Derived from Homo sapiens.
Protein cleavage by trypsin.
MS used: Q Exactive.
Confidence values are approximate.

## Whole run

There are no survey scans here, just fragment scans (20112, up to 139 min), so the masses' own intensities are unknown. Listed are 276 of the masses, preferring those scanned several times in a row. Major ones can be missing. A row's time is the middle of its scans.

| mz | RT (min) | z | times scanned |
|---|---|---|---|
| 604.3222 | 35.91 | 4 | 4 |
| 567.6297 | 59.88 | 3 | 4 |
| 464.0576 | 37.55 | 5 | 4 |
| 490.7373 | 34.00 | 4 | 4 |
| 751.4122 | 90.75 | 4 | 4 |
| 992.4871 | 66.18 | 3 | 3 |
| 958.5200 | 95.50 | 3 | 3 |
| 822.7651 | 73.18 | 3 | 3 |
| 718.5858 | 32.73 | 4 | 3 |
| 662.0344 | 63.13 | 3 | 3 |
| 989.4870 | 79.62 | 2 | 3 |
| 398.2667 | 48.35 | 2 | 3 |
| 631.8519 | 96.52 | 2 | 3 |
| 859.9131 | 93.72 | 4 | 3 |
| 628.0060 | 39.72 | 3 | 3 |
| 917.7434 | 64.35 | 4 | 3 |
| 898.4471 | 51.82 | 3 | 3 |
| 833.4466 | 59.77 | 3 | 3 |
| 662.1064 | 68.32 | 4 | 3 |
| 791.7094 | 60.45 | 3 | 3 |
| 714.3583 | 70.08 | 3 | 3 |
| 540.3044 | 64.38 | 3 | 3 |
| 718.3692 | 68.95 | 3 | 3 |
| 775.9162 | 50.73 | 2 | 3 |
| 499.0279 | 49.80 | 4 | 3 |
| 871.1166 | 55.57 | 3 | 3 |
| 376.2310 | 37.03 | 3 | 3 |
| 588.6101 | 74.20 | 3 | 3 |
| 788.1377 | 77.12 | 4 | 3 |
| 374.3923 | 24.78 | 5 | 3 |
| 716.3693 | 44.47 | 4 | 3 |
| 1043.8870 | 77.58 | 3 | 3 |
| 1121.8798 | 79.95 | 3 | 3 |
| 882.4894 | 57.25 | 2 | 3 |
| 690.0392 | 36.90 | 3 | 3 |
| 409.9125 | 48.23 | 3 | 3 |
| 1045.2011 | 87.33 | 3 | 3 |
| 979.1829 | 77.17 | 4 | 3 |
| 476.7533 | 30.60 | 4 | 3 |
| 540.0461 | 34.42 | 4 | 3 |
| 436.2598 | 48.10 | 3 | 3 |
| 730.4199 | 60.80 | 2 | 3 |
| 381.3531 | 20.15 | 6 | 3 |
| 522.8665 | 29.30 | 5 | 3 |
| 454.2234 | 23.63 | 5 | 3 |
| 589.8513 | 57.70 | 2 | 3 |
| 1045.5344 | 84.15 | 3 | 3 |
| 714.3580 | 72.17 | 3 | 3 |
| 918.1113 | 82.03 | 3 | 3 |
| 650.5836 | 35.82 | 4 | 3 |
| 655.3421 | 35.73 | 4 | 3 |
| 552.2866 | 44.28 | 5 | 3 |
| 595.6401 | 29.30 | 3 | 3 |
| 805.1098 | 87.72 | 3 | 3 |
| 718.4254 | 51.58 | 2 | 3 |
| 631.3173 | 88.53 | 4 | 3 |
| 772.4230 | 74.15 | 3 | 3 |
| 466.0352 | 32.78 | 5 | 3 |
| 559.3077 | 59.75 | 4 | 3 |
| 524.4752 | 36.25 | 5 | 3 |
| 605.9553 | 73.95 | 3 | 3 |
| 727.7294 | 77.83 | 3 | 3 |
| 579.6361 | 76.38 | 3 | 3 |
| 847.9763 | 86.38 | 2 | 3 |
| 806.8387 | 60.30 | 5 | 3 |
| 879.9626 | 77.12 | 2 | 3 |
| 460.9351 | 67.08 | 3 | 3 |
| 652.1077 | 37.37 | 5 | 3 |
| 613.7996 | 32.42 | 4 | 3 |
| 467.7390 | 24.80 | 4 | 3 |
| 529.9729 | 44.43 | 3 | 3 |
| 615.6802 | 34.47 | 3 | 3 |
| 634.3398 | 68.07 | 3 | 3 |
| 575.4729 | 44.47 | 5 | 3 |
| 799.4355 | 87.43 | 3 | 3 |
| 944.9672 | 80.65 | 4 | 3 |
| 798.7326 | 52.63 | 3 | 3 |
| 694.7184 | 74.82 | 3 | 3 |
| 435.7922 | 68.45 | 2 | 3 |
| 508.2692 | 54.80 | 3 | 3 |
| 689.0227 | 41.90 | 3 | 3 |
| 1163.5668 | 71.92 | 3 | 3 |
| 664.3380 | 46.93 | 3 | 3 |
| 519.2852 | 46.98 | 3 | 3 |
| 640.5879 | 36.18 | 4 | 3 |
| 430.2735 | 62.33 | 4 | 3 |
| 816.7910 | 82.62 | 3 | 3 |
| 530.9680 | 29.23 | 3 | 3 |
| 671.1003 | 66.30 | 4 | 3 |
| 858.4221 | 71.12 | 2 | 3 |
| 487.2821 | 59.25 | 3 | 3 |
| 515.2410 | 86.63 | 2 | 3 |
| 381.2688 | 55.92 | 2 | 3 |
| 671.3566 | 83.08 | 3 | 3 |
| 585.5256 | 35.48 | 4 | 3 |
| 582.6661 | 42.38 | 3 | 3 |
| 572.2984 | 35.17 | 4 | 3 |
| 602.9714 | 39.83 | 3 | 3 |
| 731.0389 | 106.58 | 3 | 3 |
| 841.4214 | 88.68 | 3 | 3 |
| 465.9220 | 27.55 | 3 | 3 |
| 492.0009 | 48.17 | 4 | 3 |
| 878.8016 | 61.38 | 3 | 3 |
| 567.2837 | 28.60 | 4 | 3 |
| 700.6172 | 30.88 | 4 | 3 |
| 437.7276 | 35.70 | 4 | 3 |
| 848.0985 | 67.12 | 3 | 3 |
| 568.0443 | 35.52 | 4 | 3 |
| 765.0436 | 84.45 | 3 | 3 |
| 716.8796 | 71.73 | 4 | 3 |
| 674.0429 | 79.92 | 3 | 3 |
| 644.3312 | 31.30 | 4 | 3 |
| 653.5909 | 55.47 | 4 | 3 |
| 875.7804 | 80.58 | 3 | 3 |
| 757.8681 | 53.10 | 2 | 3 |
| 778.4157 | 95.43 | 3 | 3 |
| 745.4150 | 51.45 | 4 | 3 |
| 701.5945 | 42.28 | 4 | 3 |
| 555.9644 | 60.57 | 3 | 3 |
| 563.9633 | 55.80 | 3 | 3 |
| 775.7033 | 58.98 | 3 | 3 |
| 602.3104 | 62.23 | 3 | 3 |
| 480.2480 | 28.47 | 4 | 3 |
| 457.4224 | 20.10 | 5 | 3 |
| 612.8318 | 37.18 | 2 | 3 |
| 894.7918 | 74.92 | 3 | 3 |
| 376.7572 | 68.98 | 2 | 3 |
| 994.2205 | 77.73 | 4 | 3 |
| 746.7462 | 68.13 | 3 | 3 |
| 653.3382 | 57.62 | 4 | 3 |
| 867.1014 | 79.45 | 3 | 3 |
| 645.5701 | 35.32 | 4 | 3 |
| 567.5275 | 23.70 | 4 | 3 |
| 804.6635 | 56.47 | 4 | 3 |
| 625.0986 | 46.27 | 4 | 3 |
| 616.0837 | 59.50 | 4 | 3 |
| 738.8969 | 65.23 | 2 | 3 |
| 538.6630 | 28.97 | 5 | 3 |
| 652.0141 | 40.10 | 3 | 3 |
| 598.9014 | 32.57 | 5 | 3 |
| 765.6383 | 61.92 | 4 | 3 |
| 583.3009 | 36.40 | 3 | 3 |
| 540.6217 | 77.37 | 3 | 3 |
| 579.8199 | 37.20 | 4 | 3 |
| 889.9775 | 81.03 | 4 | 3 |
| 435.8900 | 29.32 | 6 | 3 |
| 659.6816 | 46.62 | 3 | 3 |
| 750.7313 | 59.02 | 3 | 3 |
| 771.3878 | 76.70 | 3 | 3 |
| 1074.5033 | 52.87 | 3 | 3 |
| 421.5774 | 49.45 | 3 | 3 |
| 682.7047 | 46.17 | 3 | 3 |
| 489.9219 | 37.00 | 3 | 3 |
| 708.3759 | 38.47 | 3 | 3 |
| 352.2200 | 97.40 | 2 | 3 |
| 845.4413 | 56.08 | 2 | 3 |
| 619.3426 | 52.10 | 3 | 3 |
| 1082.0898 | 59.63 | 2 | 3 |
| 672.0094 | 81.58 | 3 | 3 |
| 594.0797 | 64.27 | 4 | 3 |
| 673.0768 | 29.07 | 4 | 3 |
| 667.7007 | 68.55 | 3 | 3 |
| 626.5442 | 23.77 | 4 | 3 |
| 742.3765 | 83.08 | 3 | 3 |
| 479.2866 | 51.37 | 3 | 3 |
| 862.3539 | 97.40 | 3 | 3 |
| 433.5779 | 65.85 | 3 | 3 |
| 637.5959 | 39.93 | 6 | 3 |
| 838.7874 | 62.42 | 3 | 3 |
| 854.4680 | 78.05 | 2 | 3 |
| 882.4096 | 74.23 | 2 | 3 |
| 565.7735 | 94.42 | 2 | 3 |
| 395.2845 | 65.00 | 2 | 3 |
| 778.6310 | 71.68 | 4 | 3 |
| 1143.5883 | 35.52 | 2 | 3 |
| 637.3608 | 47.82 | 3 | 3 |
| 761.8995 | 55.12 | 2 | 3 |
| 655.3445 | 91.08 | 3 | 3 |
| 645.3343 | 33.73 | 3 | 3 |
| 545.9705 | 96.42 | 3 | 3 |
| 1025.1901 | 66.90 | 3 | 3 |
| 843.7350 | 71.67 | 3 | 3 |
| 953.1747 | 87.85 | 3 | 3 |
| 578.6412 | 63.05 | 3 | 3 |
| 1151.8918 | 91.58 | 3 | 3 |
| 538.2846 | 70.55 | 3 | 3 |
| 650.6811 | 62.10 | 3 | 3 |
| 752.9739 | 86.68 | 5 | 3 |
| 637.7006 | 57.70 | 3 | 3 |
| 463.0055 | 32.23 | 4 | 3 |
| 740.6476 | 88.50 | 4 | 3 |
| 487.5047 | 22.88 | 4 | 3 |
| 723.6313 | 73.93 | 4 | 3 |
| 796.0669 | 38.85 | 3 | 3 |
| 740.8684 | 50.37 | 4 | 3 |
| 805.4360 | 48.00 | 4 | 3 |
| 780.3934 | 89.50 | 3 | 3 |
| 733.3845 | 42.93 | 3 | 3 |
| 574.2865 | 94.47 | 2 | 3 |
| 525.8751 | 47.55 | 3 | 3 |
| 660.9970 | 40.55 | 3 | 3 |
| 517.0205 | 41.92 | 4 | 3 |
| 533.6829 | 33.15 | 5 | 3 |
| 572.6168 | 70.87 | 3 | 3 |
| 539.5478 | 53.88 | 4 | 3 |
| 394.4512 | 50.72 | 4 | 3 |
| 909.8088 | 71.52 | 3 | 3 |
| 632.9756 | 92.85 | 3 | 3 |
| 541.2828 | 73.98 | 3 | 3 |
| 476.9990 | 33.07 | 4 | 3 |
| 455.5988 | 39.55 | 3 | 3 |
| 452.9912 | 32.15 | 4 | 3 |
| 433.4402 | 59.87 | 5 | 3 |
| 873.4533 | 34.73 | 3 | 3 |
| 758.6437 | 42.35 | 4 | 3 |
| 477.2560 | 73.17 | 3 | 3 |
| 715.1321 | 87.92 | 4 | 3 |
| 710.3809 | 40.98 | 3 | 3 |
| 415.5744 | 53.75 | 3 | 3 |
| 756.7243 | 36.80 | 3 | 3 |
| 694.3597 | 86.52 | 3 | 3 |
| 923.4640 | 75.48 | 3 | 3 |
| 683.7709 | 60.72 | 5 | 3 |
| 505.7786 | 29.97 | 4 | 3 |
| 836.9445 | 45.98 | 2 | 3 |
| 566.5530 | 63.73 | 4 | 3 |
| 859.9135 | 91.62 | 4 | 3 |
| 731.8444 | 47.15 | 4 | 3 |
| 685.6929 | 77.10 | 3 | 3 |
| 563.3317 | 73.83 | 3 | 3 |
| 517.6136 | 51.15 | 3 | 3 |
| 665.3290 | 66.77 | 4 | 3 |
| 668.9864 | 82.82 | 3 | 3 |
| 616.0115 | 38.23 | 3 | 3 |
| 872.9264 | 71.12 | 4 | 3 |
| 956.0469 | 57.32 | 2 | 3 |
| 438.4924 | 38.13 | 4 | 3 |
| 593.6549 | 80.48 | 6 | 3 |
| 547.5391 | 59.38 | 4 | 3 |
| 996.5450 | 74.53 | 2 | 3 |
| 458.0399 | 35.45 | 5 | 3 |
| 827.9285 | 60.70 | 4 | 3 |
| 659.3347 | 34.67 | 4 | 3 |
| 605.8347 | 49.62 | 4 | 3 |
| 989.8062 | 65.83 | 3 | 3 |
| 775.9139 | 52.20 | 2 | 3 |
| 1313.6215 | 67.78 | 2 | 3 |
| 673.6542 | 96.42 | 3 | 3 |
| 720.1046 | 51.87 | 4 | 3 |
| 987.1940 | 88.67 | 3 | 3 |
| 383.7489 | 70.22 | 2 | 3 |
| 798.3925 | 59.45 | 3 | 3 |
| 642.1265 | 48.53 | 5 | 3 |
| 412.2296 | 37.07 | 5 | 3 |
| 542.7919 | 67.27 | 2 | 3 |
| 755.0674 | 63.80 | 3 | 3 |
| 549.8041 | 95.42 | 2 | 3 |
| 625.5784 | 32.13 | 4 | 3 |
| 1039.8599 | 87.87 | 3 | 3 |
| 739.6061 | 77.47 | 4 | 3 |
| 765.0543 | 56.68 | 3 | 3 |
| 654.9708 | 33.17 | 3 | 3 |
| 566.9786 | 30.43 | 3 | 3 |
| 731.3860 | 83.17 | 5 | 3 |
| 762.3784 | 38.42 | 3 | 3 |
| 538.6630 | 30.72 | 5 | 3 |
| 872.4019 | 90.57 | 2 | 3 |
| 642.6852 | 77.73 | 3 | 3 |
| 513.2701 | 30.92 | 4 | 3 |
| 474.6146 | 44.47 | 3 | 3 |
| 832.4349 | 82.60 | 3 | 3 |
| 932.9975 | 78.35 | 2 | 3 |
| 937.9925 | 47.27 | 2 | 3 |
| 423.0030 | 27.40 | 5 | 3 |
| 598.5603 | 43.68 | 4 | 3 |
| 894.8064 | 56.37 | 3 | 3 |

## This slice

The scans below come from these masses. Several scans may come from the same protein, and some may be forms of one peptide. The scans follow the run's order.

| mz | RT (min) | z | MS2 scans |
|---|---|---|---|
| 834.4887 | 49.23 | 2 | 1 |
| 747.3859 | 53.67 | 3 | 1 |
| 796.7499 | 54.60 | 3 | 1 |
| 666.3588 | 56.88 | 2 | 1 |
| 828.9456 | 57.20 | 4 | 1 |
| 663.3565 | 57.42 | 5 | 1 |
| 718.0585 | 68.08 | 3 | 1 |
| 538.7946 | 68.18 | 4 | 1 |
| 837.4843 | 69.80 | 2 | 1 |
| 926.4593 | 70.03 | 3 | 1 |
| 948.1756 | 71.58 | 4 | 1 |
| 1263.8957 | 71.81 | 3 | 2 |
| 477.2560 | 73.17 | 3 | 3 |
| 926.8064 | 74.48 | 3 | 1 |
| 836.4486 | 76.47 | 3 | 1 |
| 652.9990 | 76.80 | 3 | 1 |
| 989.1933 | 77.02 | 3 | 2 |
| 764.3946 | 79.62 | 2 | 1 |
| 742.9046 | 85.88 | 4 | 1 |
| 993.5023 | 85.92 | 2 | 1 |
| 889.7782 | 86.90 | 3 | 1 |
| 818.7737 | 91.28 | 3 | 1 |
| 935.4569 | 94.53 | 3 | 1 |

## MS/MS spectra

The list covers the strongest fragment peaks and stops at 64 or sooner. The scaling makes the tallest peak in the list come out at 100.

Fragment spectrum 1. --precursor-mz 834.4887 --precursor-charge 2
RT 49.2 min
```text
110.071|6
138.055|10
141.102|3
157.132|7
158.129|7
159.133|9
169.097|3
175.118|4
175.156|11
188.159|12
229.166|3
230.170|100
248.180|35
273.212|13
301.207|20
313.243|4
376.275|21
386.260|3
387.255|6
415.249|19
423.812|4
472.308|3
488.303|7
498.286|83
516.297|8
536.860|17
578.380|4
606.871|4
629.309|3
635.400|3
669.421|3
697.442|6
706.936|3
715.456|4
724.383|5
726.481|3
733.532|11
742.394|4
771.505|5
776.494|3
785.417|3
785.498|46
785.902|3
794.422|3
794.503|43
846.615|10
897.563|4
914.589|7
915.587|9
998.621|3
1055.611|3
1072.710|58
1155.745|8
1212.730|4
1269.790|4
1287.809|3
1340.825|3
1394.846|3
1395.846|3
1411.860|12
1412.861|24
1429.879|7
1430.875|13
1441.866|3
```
Proposed peptides:
* (+229.16)-ANT(+79.97)PELK(+229.16)K(+229.16) | 0.99
Identified fragments:
* 376.275 = y1+ +K(+229.16)
* 733.532 = y2+ +K(+229.16)
* 846.615 = y3+ +L
* 1072.710 = y5+ +PE
* 536.860 = y5++
* 301.207 = b1+ +(+229.16)-A
* 415.249 = b2+ +N
* 1155.745 = y6-H3PO4+
* 578.380 = y6-H3PO4++
* 1269.790 = y7-H3PO4+
* 635.400 = y7-H3PO4++
* 498.286 = b3-H3PO4+
* 724.383 = b5-H3PO4+
* 273.212 = a1+
* 387.255 = a2+
* 785.498 = precursor-H3PO4++
* 697.442 = int(PELK(+229.16))
* 230.170 = intact tag

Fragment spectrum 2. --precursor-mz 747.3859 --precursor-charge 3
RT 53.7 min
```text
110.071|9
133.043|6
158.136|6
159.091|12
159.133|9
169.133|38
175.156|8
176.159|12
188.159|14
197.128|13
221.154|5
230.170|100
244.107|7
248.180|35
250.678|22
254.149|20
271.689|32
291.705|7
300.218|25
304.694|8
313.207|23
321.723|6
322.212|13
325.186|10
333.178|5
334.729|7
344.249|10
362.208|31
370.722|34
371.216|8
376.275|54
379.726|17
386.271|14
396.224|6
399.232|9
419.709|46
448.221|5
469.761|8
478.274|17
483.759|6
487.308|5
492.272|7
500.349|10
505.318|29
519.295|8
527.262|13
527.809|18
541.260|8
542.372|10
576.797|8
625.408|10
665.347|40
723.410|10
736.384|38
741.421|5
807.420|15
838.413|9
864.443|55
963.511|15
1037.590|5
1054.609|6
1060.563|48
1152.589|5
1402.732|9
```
Proposed peptides:
* (+229.16)-RRT(+79.97)N(+0.98)GWVPVGAAC(+57.02)EK(+229.16) | 0.90
Identified fragments:
* 376.275 = y1+ +K(+229.16)
* 505.318 = y2+ +E
* 665.347 = y3+ +C(+57.02)
* 333.178 = y3++
* 736.384 = y4+ +A
* 807.420 = y5+ +A
* 864.443 = y6+ +G
* 963.511 = y7+ +V
* 1060.563 = y8+ +P
* 1402.732 = y11+ +GWV
* 386.271 = b1+ +(+229.16)-R
* 542.372 = b2+ +R
* 271.689 = b2++
* 838.413 = b4+ +T(+79.97)N(+0.98)
* 419.709 = b4++
* 448.221 = b5++ +G
* 541.260 = b6++ +W
* 487.308 = y2-H2O+
* 625.408 = b3-H3PO4+
* 313.207 = b3-H3PO4++
* 370.722 = b4-H3PO4++
* 399.232 = b5-H3PO4++
* 492.272 = b6-H3PO4++
* 169.133 = int(VP-CO)
* 197.128 = int(VP)
* 244.107 = int(GW)
* 254.149 = int(PVG)
* 325.186 = int(PVGA)
* 396.224 = int(PVGAA)
* 133.043 = C(cam) immonium
* 159.091 = W immonium
* 230.170 = intact tag

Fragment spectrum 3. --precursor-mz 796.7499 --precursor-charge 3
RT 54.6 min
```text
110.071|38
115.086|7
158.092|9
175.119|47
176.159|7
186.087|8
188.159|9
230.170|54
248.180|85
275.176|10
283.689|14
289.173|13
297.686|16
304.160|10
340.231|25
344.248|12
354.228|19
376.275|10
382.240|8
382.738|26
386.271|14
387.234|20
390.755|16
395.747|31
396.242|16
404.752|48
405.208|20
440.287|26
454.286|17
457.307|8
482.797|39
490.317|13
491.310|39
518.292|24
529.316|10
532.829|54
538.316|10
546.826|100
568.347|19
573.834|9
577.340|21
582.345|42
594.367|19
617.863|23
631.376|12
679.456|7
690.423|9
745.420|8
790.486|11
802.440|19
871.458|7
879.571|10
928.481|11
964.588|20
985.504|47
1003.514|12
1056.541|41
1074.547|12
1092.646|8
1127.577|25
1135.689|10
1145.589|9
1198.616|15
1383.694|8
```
Proposed peptides:
* (+229.16)-RAHLTVGQAAAGGS(+79.97)GNLLTER | 0.99
Identified fragments:
* 175.119 = y1+ +R
* 304.160 = y2+ +E
* 405.208 = y3+ +T
* 518.292 = y4+ +L
* 631.376 = y5+ +L
* 745.420 = y6+ +N
* 802.440 = y7+ +G
* 386.271 = b1+ +(+229.16)-R
* 457.307 = b2+ +A
* 594.367 = b3+ +H
* 297.686 = b3++
* 354.228 = b4++ +L
* 404.752 = b5++ +T
* 454.286 = b6++ +V
* 964.588 = b7+ +G
* 482.797 = b7++
* 1092.646 = b8+ +Q
* 546.826 = b8++
* 582.345 = b9++ +A
* 617.863 = b10++ +A
* 158.092 = y1-NH3+
* 871.458 = y8-H3PO4+
* 928.481 = y9-H3PO4+
* 985.504 = y10-H3PO4+
* 1056.541 = y11-H3PO4+
* 1127.577 = y12-H3PO4+
* 1198.616 = y13-H3PO4+
* 1383.694 = y15-H3PO4+
* 577.340 = b3-NH3+
* 289.173 = b3-NH3++
* 690.423 = b4-NH3+
* 790.486 = b5-H2O+
* 395.747 = b5-H2O++
* 396.242 = b5-NH3++
* 538.316 = b8-NH3++
* 573.834 = b9-NH3++
* 186.087 = int(GQ)
* 110.071 = H immonium
* 230.170 = intact tag

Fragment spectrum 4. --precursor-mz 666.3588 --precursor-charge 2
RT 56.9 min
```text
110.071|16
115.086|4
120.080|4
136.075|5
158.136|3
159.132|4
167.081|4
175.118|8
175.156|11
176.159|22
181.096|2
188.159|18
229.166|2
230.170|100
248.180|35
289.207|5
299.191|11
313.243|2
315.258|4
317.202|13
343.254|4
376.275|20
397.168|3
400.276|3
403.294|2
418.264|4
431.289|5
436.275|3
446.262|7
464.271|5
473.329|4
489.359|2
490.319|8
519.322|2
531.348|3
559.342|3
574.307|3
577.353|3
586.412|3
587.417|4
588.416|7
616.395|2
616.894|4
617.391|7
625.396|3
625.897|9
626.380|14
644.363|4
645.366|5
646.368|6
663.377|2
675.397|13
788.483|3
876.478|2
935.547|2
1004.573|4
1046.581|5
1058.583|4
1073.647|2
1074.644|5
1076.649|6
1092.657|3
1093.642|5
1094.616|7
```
Proposed peptides:
* (+229.16)-S(+79.97)FIGQNK(+229.16) | 0.90
Identified fragments:
* 376.275 = y1+ +K(+229.16)
* 490.319 = y2+ +N
* 675.397 = y4+ +GQ
* 788.483 = y5+ +I
* 935.547 = y6+ +F
* 397.168 = b1+ +(+229.16)-S(+79.97)
* 446.262 = b2-H3PO4+
* 559.342 = b3-H3PO4+
* 120.080 = F immonium
* 230.170 = intact tag

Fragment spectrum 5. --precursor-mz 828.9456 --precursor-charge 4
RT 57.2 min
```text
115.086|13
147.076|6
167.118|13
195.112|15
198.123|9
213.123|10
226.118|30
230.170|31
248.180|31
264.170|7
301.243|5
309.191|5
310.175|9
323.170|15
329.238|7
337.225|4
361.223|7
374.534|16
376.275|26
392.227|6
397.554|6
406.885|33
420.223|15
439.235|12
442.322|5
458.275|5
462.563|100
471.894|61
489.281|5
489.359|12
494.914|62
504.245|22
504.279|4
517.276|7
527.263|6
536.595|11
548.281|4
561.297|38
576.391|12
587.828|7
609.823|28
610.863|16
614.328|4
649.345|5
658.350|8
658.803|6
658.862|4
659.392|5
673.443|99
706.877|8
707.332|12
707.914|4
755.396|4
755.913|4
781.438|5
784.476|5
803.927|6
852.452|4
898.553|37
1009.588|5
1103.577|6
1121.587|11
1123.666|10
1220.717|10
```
Proposed peptides:
* (+229.16)-VISHDRDS(+79.97)PPPPPPPPPPPQPQPSLK(+229.16) | 0.95
Identified fragments:
* 376.275 = y1+ +K(+229.16)
* 489.359 = y2+ +L
* 576.391 = y3+ +S
* 673.443 = y4+ +P
* 337.225 = y4++
* 898.553 = y6+ +PQ
* 1123.666 = y8+ +PQ
* 1220.717 = y9+ +P
* 610.863 = y9++
* 659.392 = y10++ +P
* 707.914 = y11++ +P
* 329.238 = b1+ +(+229.16)-V
* 442.322 = b2+ +I
* 781.438 = b5+ +SHD
* 707.332 = b10++
* 471.894 = b10+++
* 504.245 = b11+++ +P
* 536.595 = b12+++ +P
* 784.476 = y5-NH3+
* 1009.588 = y7-NH3+
* 1121.587 = b8-H3PO4+
* 561.297 = b8-H3PO4++
* 609.823 = b9-H3PO4++
* 658.350 = b10-H3PO4++
* 706.877 = b11-H3PO4++
* 755.396 = b12-H3PO4++
* 803.927 = b13-H3PO4++
* 852.452 = b14-H3PO4++
* 301.243 = a1+
* 167.118 = int(PP-CO)
* 195.112 = int(PP)
* 198.123 = int(PQ-CO)
* 226.118 = int(PQ)
* 323.170 = int(PPQ)
* 420.223 = int(PPPQ)
* 517.276 = int(PPPPQ)
* 548.281 = int(PPQPQ)
* 614.328 = int(PPPPPQ)
* 230.170 = intact tag

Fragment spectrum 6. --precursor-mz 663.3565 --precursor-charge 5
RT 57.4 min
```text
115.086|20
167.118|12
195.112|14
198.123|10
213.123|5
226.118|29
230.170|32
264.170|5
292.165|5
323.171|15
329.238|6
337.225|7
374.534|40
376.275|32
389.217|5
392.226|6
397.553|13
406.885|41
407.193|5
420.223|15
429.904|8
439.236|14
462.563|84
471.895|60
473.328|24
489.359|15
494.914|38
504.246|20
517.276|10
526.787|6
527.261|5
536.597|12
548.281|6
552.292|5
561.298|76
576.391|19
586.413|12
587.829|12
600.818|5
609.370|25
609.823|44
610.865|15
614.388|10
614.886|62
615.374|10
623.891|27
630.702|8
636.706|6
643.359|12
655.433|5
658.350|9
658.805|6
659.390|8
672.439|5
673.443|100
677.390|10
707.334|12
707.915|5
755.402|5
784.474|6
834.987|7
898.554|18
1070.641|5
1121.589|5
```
The same neutral mass as scan 5, in a different charge state and at about the same time. Shared peaks include that scan's y2+, y3+, y4+, y4++, y6+, y9++, y10++ and y11++.
Proposed peptides:
* (+229.16)-VISHDRDS(+79.97)PPPPPPPPPPPQPQPSLK(+229.16) | 0.90
* (+229.16)-VIS(+79.97)HDRDSPPPPPPPPPPPQPQPSLK(+229.16) | 0.05
Identified fragments for the leading candidate:
* 376.275 = y1+ +K(+229.16)
* 489.359 = y2+ +L
* 576.391 = y3+ +S
* 673.443 = y4+ +P
* 337.225 = y4++
* 898.554 = y6+ +PQ
* 610.865 = y9++ +PPQ
* 659.390 = y10++ +P
* 707.915 = y11++ +P
* 329.238 = b1+ +(+229.16)-V
* 526.787 = b7++
* 407.193 = b8+++ +S(+79.97)
* 707.334 = b10++ +PP
* 471.895 = b10+++
* 504.246 = b11+++ +P
* 536.597 = b12+++ +P
* 655.433 = y4-H2O+
* 784.474 = y5-NH3+
* 1121.589 = b8-H3PO4+
* 561.298 = b8-H3PO4++
* 609.823 = b9-H3PO4++
* 658.350 = b10-H3PO4++
* 755.402 = b12-H3PO4++
* 167.118 = int(PP-CO)
* 195.112 = int(PP)
* 198.123 = int(PQ-CO)
* 226.118 = int(PQ)
* 292.165 = int(PPP)
* 323.171 = int(PPQ)
* 389.217 = int(PPPP)
* 420.223 = int(PPPQ)
* 517.276 = int(PPPPQ)
* 548.281 = int(PPQPQ)
* 230.170 = intact tag

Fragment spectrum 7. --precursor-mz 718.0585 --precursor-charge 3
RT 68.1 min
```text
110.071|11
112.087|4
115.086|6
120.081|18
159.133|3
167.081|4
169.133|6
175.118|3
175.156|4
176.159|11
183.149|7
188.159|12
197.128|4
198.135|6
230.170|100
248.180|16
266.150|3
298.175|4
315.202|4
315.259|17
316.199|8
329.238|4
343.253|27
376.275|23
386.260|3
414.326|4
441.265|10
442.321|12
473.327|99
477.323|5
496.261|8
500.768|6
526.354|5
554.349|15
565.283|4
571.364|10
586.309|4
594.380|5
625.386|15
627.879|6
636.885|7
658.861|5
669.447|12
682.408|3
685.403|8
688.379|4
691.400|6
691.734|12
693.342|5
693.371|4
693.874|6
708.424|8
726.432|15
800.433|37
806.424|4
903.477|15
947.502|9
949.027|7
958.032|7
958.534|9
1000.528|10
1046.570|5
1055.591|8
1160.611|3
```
Proposed peptides:
* (+229.16)-LVENDFVGGRS(+79.97)PVPK(+229.16) | 0.99
Identified fragments:
* 376.275 = y1+ +K(+229.16)
* 473.327 = y2+ +P
* 669.447 = y4+ +PV
* 343.253 = b1+ +(+229.16)-L
* 442.321 = b2+ +V
* 571.364 = b3+ +E
* 685.403 = b4+ +N
* 800.433 = b5+ +D
* 947.502 = b6+ +F
* 1046.570 = b7+ +V
* 1160.611 = b9+ +GG
* 658.861 = b10++ +R
* 554.349 = y9-H3PO4++
* 627.879 = y10-H3PO4++
* 693.371 = b11-H3PO4++
* 315.259 = a1+
* 414.326 = a2+
* 169.133 = int(PV-CO)
* 197.128 = int(PV)
* 112.087 = R-NH3 immonium
* 120.081 = F immonium
* 230.170 = intact tag
* 693.874 = b11-H3PO4++ iso1

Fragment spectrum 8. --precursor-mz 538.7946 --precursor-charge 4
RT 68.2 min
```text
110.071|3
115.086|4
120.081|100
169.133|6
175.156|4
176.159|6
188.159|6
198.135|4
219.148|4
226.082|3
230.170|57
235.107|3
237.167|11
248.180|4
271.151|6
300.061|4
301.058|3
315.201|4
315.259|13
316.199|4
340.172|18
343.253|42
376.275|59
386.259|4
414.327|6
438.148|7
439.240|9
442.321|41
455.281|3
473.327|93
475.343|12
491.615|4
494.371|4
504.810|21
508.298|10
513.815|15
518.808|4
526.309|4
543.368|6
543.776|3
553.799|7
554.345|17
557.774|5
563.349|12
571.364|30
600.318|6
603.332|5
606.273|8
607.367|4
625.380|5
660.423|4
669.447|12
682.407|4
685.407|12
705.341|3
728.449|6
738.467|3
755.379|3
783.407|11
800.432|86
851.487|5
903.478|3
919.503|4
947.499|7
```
Same neutral mass as scan 7, at another charge and at about the same time. The peaks in common include scan 7's b2+, b3+, b4+, b5+, b6+, y1+, y2+ and y4+.
Proposed peptides:
* (+229.16)-LVENDFVGGRS(+79.97)PVPK(+229.16) | 0.99
Identified fragments:
* 376.275 = y1+ +K(+229.16)
* 473.327 = y2+ +P
* 237.167 = y2++
* 669.447 = y4+ +PV
* 553.799 = y8++
* 603.332 = y9++ +V
* 343.253 = b1+ +(+229.16)-L
* 442.321 = b2+ +V
* 571.364 = b3+ +E
* 685.407 = b4+ +N
* 800.432 = b5+ +D
* 947.499 = b6+ +F
* 738.467 = y5-H3PO4+
* 504.810 = y8-H3PO4++
* 554.345 = y9-H3PO4++
* 783.407 = b5-NH3+
* 315.259 = a1+
* 414.327 = a2+
* 543.368 = a3+
* 919.503 = a6+
* 271.151 = int(GGR)
* 438.148 = int(GGRS(+79.97))
* 120.081 = F immonium
* 230.170 = intact tag

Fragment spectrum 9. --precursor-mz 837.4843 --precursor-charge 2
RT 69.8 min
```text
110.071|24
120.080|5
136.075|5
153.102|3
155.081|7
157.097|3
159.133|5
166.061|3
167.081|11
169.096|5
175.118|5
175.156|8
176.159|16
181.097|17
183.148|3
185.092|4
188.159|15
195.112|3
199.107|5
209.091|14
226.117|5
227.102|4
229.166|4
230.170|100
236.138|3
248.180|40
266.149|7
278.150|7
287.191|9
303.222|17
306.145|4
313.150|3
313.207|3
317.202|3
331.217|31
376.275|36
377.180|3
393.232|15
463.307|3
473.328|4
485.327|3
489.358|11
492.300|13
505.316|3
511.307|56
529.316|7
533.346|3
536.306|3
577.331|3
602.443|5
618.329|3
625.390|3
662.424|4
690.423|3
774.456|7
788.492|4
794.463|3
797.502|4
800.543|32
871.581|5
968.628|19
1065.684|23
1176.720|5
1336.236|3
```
Proposed peptides:
* (+229.16)-TPT(+79.97)PPAPTLLK(+229.16) | 0.99
Identified fragments:
* 376.275 = y1+ +K(+229.16)
* 489.358 = y2+ +L
* 602.443 = y3+ +L
* 800.543 = y5+ +PT
* 871.581 = y6+ +A
* 968.628 = y7+ +P
* 1065.684 = y8+ +P
* 533.346 = y8++
* 331.217 = b1+ +(+229.16)-T
* 511.307 = b3-H3PO4+
* 303.222 = a1+
* 788.492 = precursor-H3PO4++
* 266.149 = int(PPA)
* 577.331 = int(PPAPTL)
* 230.170 = intact tag

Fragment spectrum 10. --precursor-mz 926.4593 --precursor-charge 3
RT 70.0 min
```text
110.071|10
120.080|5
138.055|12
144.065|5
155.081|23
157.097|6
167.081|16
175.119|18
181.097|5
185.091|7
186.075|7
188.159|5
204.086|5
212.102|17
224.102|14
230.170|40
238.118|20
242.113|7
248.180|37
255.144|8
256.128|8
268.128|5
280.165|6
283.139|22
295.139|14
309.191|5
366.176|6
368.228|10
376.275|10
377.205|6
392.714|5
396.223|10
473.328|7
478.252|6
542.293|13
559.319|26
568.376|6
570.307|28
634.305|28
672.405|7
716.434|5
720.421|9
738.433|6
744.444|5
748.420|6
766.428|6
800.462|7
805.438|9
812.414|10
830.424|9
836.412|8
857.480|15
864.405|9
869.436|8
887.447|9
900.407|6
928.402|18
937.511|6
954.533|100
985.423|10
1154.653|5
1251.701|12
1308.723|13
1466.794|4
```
Proposed peptides:
* (+229.16)-M(+15.99)TSS(+79.97)PVGPGTASAGPSLPGGALPTSVR | 0.70
* (+229.16)-M(+15.99)TS(+79.97)SPVGPGTASAGPSLPGGALPTSVR | 0.25
Identified fragments for the leading candidate:
* 175.119 = y1+ +R
* 559.319 = y5+
* 280.165 = y5++
* 672.405 = y6+ +L
* 800.462 = y8+ +GA
* 857.480 = y9+ +G
* 954.533 = y10+ +P
* 1154.653 = y12+ +SL
* 1251.701 = y13+ +P
* 1308.723 = y14+ +G
* 1466.794 = y16+ +SA
* 377.205 = b1+ +(+229.16)-M(+15.99)
* 478.252 = b2+ +T
* 928.402 = b6+
* 985.423 = b7+ +G
* 542.293 = y5-NH3+
* 937.511 = y10-NH3+
* 634.305 = b4-H3PO4+
* 830.424 = b6-H3PO4+
* 864.405 = b6-CH4SO+
* 887.447 = b7-H3PO4+
* 900.407 = a6+
* 155.081 = int(GP)
* 157.097 = int(VG)
* 167.081 = int(PS-H2O)
* 185.091 = int(PS)
* 212.102 = int(GPG)
* 224.102 = int(GPS-H2O)
* 238.118 = int(PGT-H2O)
* 242.113 = int(GPS)
* 256.128 = int(PGT)
* 283.139 = int(PGGA)
* 396.223 = int(PGGAL)
* 230.170 = intact tag

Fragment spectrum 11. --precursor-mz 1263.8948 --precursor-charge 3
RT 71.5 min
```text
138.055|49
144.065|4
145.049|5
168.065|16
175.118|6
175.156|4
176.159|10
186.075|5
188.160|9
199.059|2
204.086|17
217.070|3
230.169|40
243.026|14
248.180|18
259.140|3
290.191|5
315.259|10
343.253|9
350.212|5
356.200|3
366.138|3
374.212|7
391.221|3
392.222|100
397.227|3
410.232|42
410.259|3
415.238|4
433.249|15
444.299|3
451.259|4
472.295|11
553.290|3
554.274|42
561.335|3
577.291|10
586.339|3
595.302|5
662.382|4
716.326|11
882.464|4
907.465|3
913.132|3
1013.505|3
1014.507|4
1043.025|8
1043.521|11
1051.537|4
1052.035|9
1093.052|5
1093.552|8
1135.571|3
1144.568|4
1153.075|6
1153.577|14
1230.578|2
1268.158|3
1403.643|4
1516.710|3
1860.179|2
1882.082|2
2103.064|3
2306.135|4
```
Proposed peptides:
* (+229.16)-LENLSSSEMGYTATLTR with an N-glycan of about 1687 Da, composition not settled, taking the precursor as the M+1 isotope peak | 0.90
Identified fragments:
* 175.118 = y1+ +R
* 561.335 = y5+
* 662.382 = y6+ +T
* 882.464 = y8+ +GY
* 1013.505 = y9+ +M
* 1403.643 = y13+
* 343.253 = b1+ +(+229.16)-L
* 472.295 = b2+ +E
* 586.339 = b3+ +N
* 259.140 = y2-NH3+
* 315.259 = a1+
* 444.299 = a2+
* 138.055 = HexNAc fragment
* 144.065 = HexNAc fragment
* 168.065 = HexNAc-2H2O
* 186.075 = HexNAc-H2O
* 204.086 = HexNAc
* 366.138 = HexHexNAc
* 1051.537 = Y0++
* 1153.075 = Y1++
* 230.169 = intact tag
* 1014.507 = y9+ iso1
* 1052.035 = Y0++ iso1
* 1153.577 = Y1++ iso1

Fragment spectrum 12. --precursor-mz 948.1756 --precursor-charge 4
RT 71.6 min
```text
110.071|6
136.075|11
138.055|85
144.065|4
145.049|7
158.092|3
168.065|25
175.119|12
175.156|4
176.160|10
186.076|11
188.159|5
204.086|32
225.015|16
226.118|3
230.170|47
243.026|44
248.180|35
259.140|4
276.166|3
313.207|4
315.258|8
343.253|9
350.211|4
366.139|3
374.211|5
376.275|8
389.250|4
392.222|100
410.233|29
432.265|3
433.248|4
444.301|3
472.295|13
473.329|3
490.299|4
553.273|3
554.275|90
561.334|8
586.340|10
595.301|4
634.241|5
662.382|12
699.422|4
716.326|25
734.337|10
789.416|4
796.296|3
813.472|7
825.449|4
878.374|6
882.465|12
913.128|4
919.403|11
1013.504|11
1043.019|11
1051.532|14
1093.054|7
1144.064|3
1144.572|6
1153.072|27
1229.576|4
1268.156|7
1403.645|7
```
Proposed peptides:
* (+229.16)-LENLSSSEMGYTATLTR, glycosylated (about 1687 Da of glycan, composition uncertain), taking the precursor as the M+1 isotope peak | 0.90
Identified fragments:
* 175.119 = y1+ +R
* 276.166 = y2+ +T
* 389.250 = y3+ +L
* 490.299 = y4+ +T
* 561.334 = y5+ +A
* 662.382 = y6+ +T
* 825.449 = y7+ +Y
* 882.465 = y8+ +G
* 1013.504 = y9+ +M
* 1229.576 = y11+ +SE
* 1403.645 = y13+ +SS
* 343.253 = b1+ +(+229.16)-L
* 472.295 = b2+ +E
* 586.340 = b3+ +N
* 699.422 = b4+ +L
* 158.092 = y1-NH3+
* 259.140 = y2-NH3+
* 315.258 = a1+
* 444.301 = a2+
* 138.055 = HexNAc fragment
* 144.065 = HexNAc fragment
* 168.065 = HexNAc-2H2O
* 186.076 = HexNAc-H2O
* 204.086 = HexNAc
* 366.139 = HexHexNAc
* 1051.532 = Y0++
* 1153.072 = Y1++
* 136.075 = Y immonium
* 230.170 = intact tag

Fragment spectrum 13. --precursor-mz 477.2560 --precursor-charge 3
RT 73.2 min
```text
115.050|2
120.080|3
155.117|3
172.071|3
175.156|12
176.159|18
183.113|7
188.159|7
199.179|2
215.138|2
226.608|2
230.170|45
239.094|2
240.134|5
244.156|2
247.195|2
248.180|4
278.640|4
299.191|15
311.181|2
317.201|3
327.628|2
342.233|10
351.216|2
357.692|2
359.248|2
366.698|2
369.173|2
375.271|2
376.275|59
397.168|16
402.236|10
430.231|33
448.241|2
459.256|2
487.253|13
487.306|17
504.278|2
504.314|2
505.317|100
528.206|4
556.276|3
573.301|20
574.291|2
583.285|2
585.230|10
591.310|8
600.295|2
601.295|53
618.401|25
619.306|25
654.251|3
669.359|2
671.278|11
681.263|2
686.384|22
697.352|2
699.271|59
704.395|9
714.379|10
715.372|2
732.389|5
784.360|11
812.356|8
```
Proposed peptides:
* (+229.16)-S(+79.97)MGNLLEK(+229.16) | 0.99
Identified fragments:
* 376.275 = y1+ +K(+229.16)
* 505.317 = y2+ +E
* 618.401 = y3+ +L
* 397.168 = b1+ +(+229.16)-S(+79.97)
* 528.206 = b2+ +M
* 585.230 = b3+ +G
* 699.271 = b4+ +N
* 812.356 = b5+ +L
* 359.248 = y1-NH3+
* 487.306 = y2-H2O+
* 244.156 = y2-H2O++
* 430.231 = b2-H3PO4+
* 487.253 = b3-H3PO4+
* 601.295 = b4-H3PO4+
* 681.263 = b4-H2O+
* 714.379 = b5-H3PO4+
* 369.173 = a1+
* 671.278 = a4+
* 784.360 = a5+
* 172.071 = int(GN)
* 230.170 = intact tag

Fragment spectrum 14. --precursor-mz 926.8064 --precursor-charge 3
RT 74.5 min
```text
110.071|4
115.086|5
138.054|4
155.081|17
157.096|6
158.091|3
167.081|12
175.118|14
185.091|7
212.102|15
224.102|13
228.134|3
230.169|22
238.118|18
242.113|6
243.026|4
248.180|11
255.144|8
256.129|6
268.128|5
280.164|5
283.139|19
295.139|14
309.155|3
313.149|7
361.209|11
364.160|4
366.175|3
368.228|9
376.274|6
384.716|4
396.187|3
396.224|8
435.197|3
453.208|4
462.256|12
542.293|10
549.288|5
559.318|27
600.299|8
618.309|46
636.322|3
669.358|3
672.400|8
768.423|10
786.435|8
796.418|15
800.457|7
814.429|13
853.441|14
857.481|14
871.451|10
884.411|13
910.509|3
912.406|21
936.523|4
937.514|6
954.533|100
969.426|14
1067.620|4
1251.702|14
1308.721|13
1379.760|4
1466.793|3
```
Proposed peptides:
* (+229.16)-MT(+79.97)SSPVGP(+15.99)GTASAGPSLPGGALPTSVR with an M+1 precursor | 0.99
Identified fragments:
* 175.118 = y1+ +R
* 559.318 = y5+
* 280.164 = y5++
* 672.400 = y6+ +L
* 800.457 = y8+ +GA
* 857.481 = y9+ +G
* 954.533 = y10+ +P
* 1067.620 = y11+ +L
* 1251.702 = y13+ +PS
* 1308.721 = y14+ +G
* 1379.760 = y15+ +A
* 1466.793 = y16+ +S
* 361.209 = b1+ +(+229.16)-M
* 912.406 = b6+
* 969.426 = b7+ +G
* 158.091 = y1-NH3+
* 542.293 = y5-NH3+
* 936.523 = y10-H2O+
* 937.514 = y10-NH3+
* 618.309 = b4-H3PO4+
* 814.429 = b6-H3PO4+
* 871.451 = b7-H3PO4+
* 884.411 = a6+
* 155.081 = int(GP)
* 157.096 = int(VG)
* 167.081 = int(SP-H2O)
* 185.091 = int(SP)
* 212.102 = int(PGG)
* 224.102 = int(GPS-H2O)
* 242.113 = int(GPS)
* 283.139 = int(PGGA)
* 313.149 = int(SAGP)
* 396.224 = int(PGGAL)
* 230.169 = intact tag

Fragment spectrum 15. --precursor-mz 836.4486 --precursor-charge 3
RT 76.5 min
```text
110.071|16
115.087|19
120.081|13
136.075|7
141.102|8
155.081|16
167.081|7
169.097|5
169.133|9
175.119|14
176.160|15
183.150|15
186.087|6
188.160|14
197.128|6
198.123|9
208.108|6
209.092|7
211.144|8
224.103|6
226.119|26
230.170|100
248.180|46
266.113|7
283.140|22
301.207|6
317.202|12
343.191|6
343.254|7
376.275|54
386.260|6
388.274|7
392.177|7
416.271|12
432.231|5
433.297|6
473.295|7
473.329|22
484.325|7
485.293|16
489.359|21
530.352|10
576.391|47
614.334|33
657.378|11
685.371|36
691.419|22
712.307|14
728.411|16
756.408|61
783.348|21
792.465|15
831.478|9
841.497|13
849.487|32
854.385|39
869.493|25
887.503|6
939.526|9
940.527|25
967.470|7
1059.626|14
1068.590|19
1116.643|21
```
Proposed peptides:
* (+229.16)-SVS(+79.97)EAALAQPQGPLGTDSLK(+229.16) | 0.90
Identified fragments:
* 376.275 = y1+ +K(+229.16)
* 489.359 = y2+ +L
* 576.391 = y3+ +S
* 691.419 = y4+ +D
* 792.465 = y5+ +T
* 849.487 = y6+ +G
* 1059.626 = y8+ +PL
* 1116.643 = y9+ +G
* 317.202 = b1+ +(+229.16)-S
* 416.271 = b2+ +V
* 712.307 = b4+ +S(+79.97)E
* 783.348 = b5+ +A
* 854.385 = b6+ +A
* 967.470 = b7+ +L
* 831.478 = y6-H2O+
* 485.293 = b3-H3PO4+
* 614.334 = b4-H3PO4+
* 685.371 = b5-H3PO4+
* 756.408 = b6-H3PO4+
* 869.493 = b7-H3PO4+
* 940.527 = b8-H3PO4+
* 1068.590 = b9-H3PO4+
* 388.274 = a2+
* 155.081 = int(GP)
* 183.150 = int(PL-CO)
* 186.087 = int(QG)
* 198.123 = int(QP-CO)
* 211.144 = int(PL)
* 226.119 = int(QP)
* 283.140 = int(PQG)
* 230.170 = intact tag

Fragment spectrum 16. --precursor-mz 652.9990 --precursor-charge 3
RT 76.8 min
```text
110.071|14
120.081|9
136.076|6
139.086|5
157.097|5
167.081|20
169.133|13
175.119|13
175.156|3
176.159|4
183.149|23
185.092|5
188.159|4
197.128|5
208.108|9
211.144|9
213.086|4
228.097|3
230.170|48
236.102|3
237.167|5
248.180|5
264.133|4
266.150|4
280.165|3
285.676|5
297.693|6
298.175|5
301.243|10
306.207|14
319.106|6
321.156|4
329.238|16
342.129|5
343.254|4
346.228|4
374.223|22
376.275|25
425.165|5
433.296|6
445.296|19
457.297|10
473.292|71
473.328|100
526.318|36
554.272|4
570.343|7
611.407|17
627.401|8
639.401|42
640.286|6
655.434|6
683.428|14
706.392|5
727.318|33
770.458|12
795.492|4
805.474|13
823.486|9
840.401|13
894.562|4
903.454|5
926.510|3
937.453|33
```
Proposed peptides:
* (+229.16)-VQS(+79.97)LPSVPLSC(+57.02)AAYR | 0.99
Identified fragments:
* 175.119 = y1+ +R
* 640.286 = y5+
* 727.318 = y6+ +S
* 840.401 = y7+ +L
* 937.453 = y8+ +P
* 329.238 = b1+ +(+229.16)-V
* 457.297 = b2+ +Q
* 321.156 = y2-NH3+
* 526.318 = b3-H3PO4+
* 639.401 = b4-H3PO4+
* 823.486 = b6-H3PO4+
* 903.454 = b6-H2O+
* 301.243 = a1+
* 280.165 = int(LPS-H2O)
* 298.175 = int(LPS)
* 319.106 = int(SC(+57.02)A)
* 136.076 = Y immonium
* 230.170 = intact tag

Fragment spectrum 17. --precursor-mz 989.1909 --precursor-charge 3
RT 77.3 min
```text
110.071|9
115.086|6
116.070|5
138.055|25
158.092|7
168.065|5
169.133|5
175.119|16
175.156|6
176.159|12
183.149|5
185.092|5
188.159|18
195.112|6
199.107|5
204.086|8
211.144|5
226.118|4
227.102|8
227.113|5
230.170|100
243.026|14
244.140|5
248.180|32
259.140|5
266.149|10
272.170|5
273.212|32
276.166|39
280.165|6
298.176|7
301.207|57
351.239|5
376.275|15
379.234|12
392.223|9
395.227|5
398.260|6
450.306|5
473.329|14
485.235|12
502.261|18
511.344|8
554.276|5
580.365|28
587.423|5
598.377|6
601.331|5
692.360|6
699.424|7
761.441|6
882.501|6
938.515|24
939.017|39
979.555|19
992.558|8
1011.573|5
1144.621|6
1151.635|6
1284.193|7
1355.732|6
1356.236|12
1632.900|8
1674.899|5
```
Proposed peptides:
* (+229.16)-APLSPS(+79.97)LN(+0.98)SRPSPISATPPALVPETR | 0.85
* something unlisted | 0.15
Identified fragments:
* 175.119 = y1+ +R
* 276.166 = y2+ +T
* 502.261 = y4+ +PE
* 601.331 = y5+ +V
* 882.501 = y8+ +PAL
* 979.555 = y9+ +P
* 1151.635 = y11+ +AT
* 1632.900 = y16+
* 938.515 = y18++ +SR
* 301.207 = b1+ +(+229.16)-A
* 398.260 = b2+ +P
* 511.344 = b3+ +L
* 598.377 = b4+ +S
* 158.092 = y1-NH3+
* 259.140 = y2-NH3+
* 485.235 = y4-NH3+
* 1284.193 = y25-H3PO4++
* 580.365 = b4-H2O+
* 992.558 = b8-H3PO4+
* 273.212 = a1+
* 266.149 = int(PPA)
* 280.165 = int(PLS-H2O)
* 298.176 = int(PLS)
* 379.234 = int(PPAL)
* 395.227 = int(PLSP)
* 230.170 = intact tag
* 939.017 = y18++ iso1

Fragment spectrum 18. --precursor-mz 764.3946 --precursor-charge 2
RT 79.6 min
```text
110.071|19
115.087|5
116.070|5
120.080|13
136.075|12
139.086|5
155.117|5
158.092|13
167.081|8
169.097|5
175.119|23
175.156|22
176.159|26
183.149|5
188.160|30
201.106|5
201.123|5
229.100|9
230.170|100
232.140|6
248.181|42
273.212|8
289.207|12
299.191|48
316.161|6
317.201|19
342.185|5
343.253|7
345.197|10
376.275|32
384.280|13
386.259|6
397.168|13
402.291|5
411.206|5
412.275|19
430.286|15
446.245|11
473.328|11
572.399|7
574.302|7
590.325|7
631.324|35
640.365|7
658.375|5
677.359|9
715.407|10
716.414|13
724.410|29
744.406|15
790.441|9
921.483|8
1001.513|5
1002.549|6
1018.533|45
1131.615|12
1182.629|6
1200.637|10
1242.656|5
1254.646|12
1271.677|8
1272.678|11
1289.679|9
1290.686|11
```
Proposed peptides:
* (+229.16)-S(+79.97)LPMLSSGLTGR | 0.99
Identified fragments:
* 175.119 = y1+ +R
* 232.140 = y2+ +G
* 590.325 = y6+
* 677.359 = y7+ +S
* 790.441 = y8+ +L
* 921.483 = y9+ +M
* 1018.533 = y10+ +P
* 1131.615 = y11+ +L
* 397.168 = b1+ +(+229.16)-S(+79.97)
* 158.092 = y1-NH3+
* 316.161 = y3-NH3+
* 1001.513 = y10-NH3+
* 412.275 = b2-H3PO4+
* 640.365 = b4-H3PO4+
* 715.407 = precursor-H3PO4++
* 342.185 = int(LPM)
* 230.170 = intact tag

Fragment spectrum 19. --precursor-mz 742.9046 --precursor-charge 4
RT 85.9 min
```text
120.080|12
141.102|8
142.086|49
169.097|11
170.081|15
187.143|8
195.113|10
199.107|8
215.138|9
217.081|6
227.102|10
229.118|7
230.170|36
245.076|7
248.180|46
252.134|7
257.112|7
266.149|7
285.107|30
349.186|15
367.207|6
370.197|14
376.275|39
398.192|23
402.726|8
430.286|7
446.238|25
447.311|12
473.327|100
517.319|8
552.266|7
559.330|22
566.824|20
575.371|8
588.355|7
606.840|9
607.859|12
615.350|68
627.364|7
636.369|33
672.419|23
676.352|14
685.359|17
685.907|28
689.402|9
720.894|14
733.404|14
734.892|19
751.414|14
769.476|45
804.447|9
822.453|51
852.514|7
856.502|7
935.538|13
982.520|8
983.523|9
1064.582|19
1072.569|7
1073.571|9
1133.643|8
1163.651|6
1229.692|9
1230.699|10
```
Proposed peptides:
* (+229.16)-TVSFSAIEVVPAPEPPPAT(+79.97)PPQAK(+229.16) | 0.99
Identified fragments:
* 376.275 = y1+ +K(+229.16)
* 447.311 = y2+ +A
* 575.371 = y3+ +Q
* 672.419 = y4+ +P
* 769.476 = y5+ +P
* 430.286 = b2+ +(+229.16)-TV
* 517.319 = b3+ +S
* 751.414 = b5+ +FS
* 822.453 = b6+ +A
* 935.538 = b7+ +I
* 1064.582 = b8+ +E
* 1163.651 = b9+ +V
* 852.514 = y6-H3PO4+
* 559.330 = y9-H3PO4++
* 607.859 = y10-H3PO4++
* 733.404 = b5-H2O+
* 804.447 = b6-H2O+
* 266.149 = int(PAP)
* 120.080 = F immonium
* 230.170 = intact tag

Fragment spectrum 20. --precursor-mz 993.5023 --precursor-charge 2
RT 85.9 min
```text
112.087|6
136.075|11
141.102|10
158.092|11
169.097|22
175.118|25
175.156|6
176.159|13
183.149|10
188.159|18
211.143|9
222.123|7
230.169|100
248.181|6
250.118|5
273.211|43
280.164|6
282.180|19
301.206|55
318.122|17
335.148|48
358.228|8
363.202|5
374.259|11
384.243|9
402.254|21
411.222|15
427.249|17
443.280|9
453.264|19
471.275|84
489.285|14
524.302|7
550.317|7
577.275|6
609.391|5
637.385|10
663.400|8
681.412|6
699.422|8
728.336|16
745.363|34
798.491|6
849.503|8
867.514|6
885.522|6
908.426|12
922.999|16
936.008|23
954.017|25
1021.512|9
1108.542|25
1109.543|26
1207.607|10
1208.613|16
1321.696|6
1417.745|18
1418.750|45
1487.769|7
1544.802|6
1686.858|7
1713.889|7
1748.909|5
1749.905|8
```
Proposed peptides:
* (+229.16)-ATS(+79.97)PLVSLYPALEC(+57.02)R | 0.95
Identified fragments:
* 175.118 = y1+ +R
* 335.148 = y2+ +C(+57.02)
* 577.275 = y4+ +LE
* 745.363 = y6+ +PA
* 908.426 = y7+ +Y
* 1021.512 = y8+ +L
* 1108.542 = y9+ +S
* 1207.607 = y10+ +V
* 1417.745 = y12+ +PL
* 301.206 = b1+ +(+229.16)-A
* 402.254 = b2+ +T
* 158.092 = y1-NH3+
* 318.122 = y2-NH3+
* 728.336 = y6-NH3+
* 384.243 = b2-H2O+
* 471.275 = b3-H3PO4+
* 681.412 = b5-H3PO4+
* 867.514 = b7-H3PO4+
* 1713.889 = b14-H3PO4+
* 273.211 = a1+
* 374.259 = a2+
* 141.102 = int(PA-CO)
* 169.097 = int(PA)
* 183.149 = int(PL-CO)
* 211.143 = int(PL)
* 282.180 = int(PAL)
* 411.222 = int(PALE)
* 112.087 = R-NH3 immonium
* 136.075 = Y immonium
* 230.169 = intact tag
* 1109.543 = y9+ iso1

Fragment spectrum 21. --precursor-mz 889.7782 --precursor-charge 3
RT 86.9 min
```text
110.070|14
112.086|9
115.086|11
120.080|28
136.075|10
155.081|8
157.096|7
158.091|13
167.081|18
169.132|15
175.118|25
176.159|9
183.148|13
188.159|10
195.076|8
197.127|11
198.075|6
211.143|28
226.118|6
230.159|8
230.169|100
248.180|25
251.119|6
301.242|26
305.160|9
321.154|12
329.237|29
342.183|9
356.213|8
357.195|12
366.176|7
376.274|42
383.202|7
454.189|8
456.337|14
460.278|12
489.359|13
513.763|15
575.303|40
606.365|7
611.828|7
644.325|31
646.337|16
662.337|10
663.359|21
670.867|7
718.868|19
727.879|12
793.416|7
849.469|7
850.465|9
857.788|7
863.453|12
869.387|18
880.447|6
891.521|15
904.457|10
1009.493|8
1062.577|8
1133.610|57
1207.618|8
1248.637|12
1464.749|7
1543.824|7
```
Proposed peptides:
* (+229.16)-VMDS(+79.97)PERPVVN(+0.98)ANVSVPLMFR | 0.90
Identified fragments:
* 175.118 = y1+ +R
* 663.359 = y5+
* 849.469 = y7+ +SV
* 1062.577 = y9+ +NV
* 1133.610 = y10+ +A
* 1248.637 = y11+ +N(+0.98)
* 1543.824 = y14+ +PVV
* 850.465 = y15++ +R
* 329.237 = b1+ +(+229.16)-V
* 460.278 = b2+ +M
* 575.303 = b3+ +D
* 158.091 = y1-NH3+
* 305.160 = y2-NH3+
* 646.337 = y5-NH3+
* 644.325 = b4-H3PO4+
* 513.763 = b7-H3PO4++
* 611.828 = b9-H3PO4++
* 718.868 = b11-H3PO4++
* 904.457 = b15-H3PO4++
* 301.242 = a1+
* 169.132 = int(PV-CO)
* 183.148 = int(PL-CO)
* 197.127 = int(PV)
* 211.143 = int(PL)
* 342.183 = int(PLM)
* 383.202 = int(PER)
* 112.086 = R-NH3 immonium
* 120.080 = F immonium
* 230.169 = intact tag

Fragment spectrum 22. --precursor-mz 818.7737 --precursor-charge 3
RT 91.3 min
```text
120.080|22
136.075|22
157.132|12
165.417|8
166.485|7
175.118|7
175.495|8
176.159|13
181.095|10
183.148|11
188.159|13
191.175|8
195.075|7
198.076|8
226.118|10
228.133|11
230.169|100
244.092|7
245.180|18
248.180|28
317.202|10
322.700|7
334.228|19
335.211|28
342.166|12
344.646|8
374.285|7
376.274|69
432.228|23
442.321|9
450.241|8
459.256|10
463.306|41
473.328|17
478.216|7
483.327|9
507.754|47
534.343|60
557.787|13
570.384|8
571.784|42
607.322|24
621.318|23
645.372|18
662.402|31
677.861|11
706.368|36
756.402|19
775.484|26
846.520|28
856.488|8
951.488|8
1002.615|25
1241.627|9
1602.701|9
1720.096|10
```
Proposed peptides:
* (+229.16)-SN(+0.98)S(+79.97)RLEDQVIGVALQASK(+229.16) | 0.90
Identified fragments:
* 376.274 = y1+ +K(+229.16)
* 463.306 = y2+ +S
* 534.343 = y3+ +A
* 662.402 = y4+ +Q
* 775.484 = y5+ +L
* 846.520 = y6+ +A
* 1002.615 = y8+ +GV
* 317.202 = b1+ +(+229.16)-S
* 432.228 = b2+ +N(+0.98)
* 645.372 = y4-NH3+
* 322.700 = y4-H2O++
* 450.241 = b6-H3PO4++
* 507.754 = b7-H3PO4++
* 571.784 = b8-H3PO4++
* 1241.627 = b9-H3PO4+
* 621.318 = b9-H3PO4++
* 677.861 = b10-H3PO4++
* 706.368 = b11-H3PO4++
* 228.133 = int(QV)
* 244.092 = int(DQ)
* 230.169 = intact tag

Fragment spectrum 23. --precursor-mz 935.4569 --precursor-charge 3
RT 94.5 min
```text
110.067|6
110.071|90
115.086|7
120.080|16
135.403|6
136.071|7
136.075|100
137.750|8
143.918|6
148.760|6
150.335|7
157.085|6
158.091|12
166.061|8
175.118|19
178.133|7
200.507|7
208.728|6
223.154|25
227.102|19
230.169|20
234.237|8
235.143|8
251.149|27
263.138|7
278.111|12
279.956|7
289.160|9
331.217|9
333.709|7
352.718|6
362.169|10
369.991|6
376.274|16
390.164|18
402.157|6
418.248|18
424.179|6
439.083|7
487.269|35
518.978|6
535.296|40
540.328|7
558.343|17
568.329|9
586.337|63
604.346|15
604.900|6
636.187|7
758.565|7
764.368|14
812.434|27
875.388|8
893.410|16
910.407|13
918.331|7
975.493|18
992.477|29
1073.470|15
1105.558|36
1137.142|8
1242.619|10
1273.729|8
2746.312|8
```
Proposed peptides:
* (+229.16)-TSS(+79.97)VPEYVYNLHLVENDFVGGR | 0.98
Identified fragments:
* 175.118 = y1+ +R
* 289.160 = y3+ +GG
* 535.296 = y5+ +FV
* 764.368 = y7+ +ND
* 893.410 = y8+ +E
* 992.477 = y9+ +V
* 1105.558 = y10+ +L
* 1242.619 = y11+ +H
* 331.217 = b1+ +(+229.16)-T
* 418.248 = b2+ +S
* 910.407 = b6+
* 1073.470 = b7+ +Y
* 158.091 = y1-NH3+
* 487.269 = b3-H3PO4+
* 586.337 = b4-H3PO4+
* 812.434 = b6-H3PO4+
* 975.493 = b7-H3PO4+
* 223.154 = int(LH-CO)
* 227.102 = int(PE)
* 235.143 = int(YV-CO)
* 251.149 = int(LH)
* 263.138 = int(YV)
* 278.111 = int(YN)
* 362.169 = int(DFV)
* 390.164 = int(PEY)
* 110.071 = H immonium
* 120.080 = F immonium
* 136.075 = Y immonium
* 230.169 = intact tag

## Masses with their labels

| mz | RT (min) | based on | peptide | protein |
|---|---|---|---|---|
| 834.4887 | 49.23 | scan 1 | (+229.16)-ANT(+79.97)PELK(+229.16)K(+229.16) | ECT2 |
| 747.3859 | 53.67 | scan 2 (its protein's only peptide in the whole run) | (+229.16)-RRT(+79.97)N(+0.98)GWVPVGAAC(+57.02)EK(+229.16) | BAHD1 (rests on one peptide) |
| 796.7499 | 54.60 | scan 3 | (+229.16)-RAHLTVGQAAAGGS(+79.97)GNLLTER | PKP2 |
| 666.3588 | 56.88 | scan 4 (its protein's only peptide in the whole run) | (+229.16)-S(+79.97)FIGQNK(+229.16) | RUFY1 (rests on one peptide) |
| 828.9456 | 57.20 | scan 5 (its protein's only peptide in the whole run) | (+229.16)-VISHDRDS(+79.97)PPPPPPPPPPPQPQPSLK(+229.16) | VIRMA (rests on one peptide) |
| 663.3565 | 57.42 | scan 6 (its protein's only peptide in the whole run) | (+229.16)-VISHDRDS(+79.97)PPPPPPPPPPPQPQPSLK(+229.16) (site uncertain) | VIRMA (rests on one peptide) |
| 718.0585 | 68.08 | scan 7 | (+229.16)-LVENDFVGGRS(+79.97)PVPK(+229.16) | PKP2 |
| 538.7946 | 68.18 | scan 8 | (+229.16)-LVENDFVGGRS(+79.97)PVPK(+229.16) | PKP2 |
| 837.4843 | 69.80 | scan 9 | (+229.16)-TPT(+79.97)PPAPTLLK(+229.16) | NCOA6 |
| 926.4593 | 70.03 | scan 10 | (+229.16)-M(+15.99)TSS(+79.97)PVGPGTASAGPSLPGGALPTSVR (site uncertain) | NCOA6 |
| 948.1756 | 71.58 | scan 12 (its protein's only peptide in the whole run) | (+229.16)-LENLSSSEMGYTATLTR carrying about 1687 Da of N-glycan of unsettled composition, taking the precursor as the M+1 isotope peak | GAA (rests on one peptide) |
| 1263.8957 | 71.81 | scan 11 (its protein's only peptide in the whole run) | (+229.16)-LENLSSSEMGYTATLTR carrying about 1687 Da of N-glycan of unsettled composition, taking the precursor as the M+1 isotope peak | GAA (rests on one peptide) |
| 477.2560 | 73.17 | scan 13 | (+229.16)-S(+79.97)MGNLLEK(+229.16) | PKP2 |
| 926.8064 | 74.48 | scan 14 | (+229.16)-MT(+79.97)SSPVGP(+15.99)GTASAGPSLPGGALPTSVR with an M+1 precursor | NCOA6 |
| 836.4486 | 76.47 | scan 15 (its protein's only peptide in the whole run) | (+229.16)-SVS(+79.97)EAALAQPQGPLGTDSLK(+229.16) | LIPE (rests on one peptide) |
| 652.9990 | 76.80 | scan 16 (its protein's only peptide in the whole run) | (+229.16)-VQS(+79.97)LPSVPLSC(+57.02)AAYR | PNPLA2 (rests on one peptide) |
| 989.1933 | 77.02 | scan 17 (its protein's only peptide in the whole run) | (+229.16)-APLSPS(+79.97)LN(+0.98)SRPSPISATPPALVPETR | FBXO42 (rests on one peptide) |
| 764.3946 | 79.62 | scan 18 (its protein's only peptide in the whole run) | (+229.16)-S(+79.97)LPMLSSGLTGR | BAHD1 (rests on one peptide) |
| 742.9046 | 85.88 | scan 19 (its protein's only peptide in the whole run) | (+229.16)-TVSFSAIEVVPAPEPPPAT(+79.97)PPQAK(+229.16) | SETD1A (rests on one peptide) |
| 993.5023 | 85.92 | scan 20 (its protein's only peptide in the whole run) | (+229.16)-ATS(+79.97)PLVSLYPALEC(+57.02)R | OTUD5 (rests on one peptide) |
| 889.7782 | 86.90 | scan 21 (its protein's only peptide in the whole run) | (+229.16)-VMDS(+79.97)PERPVVN(+0.98)ANVSVPLMFR | SPICE1 (rests on one peptide) |
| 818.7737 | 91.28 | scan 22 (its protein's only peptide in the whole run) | (+229.16)-SN(+0.98)S(+79.97)RLEDQVIGVALQASK(+229.16) | QSER1 (rests on one peptide) |
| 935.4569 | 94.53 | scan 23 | (+229.16)-TSS(+79.97)VPEYVYNLHLVENDFVGGR | PKP2 |

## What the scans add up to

- Scans 2 and 18: 2 peptides of Bromo adjacent homology domain-containing 1 protein (BAHD1, Q8TBE0). These scans cover residues 8-19 and 586-600 of its 780 residues.
- Scans 3, 7, 8, 13 and 23: 4 peptides of Plakophilin-2 (PKP2, Q99959). These scans cover residues 80-106, 251-258 and 316-336 of its 881 residues.
- Scans 9, 10 and 14: 2 peptides of Nuclear receptor coactivator 6 (NCOA6, Q14686). These scans cover residues 1878-1915 of its 2063 residues.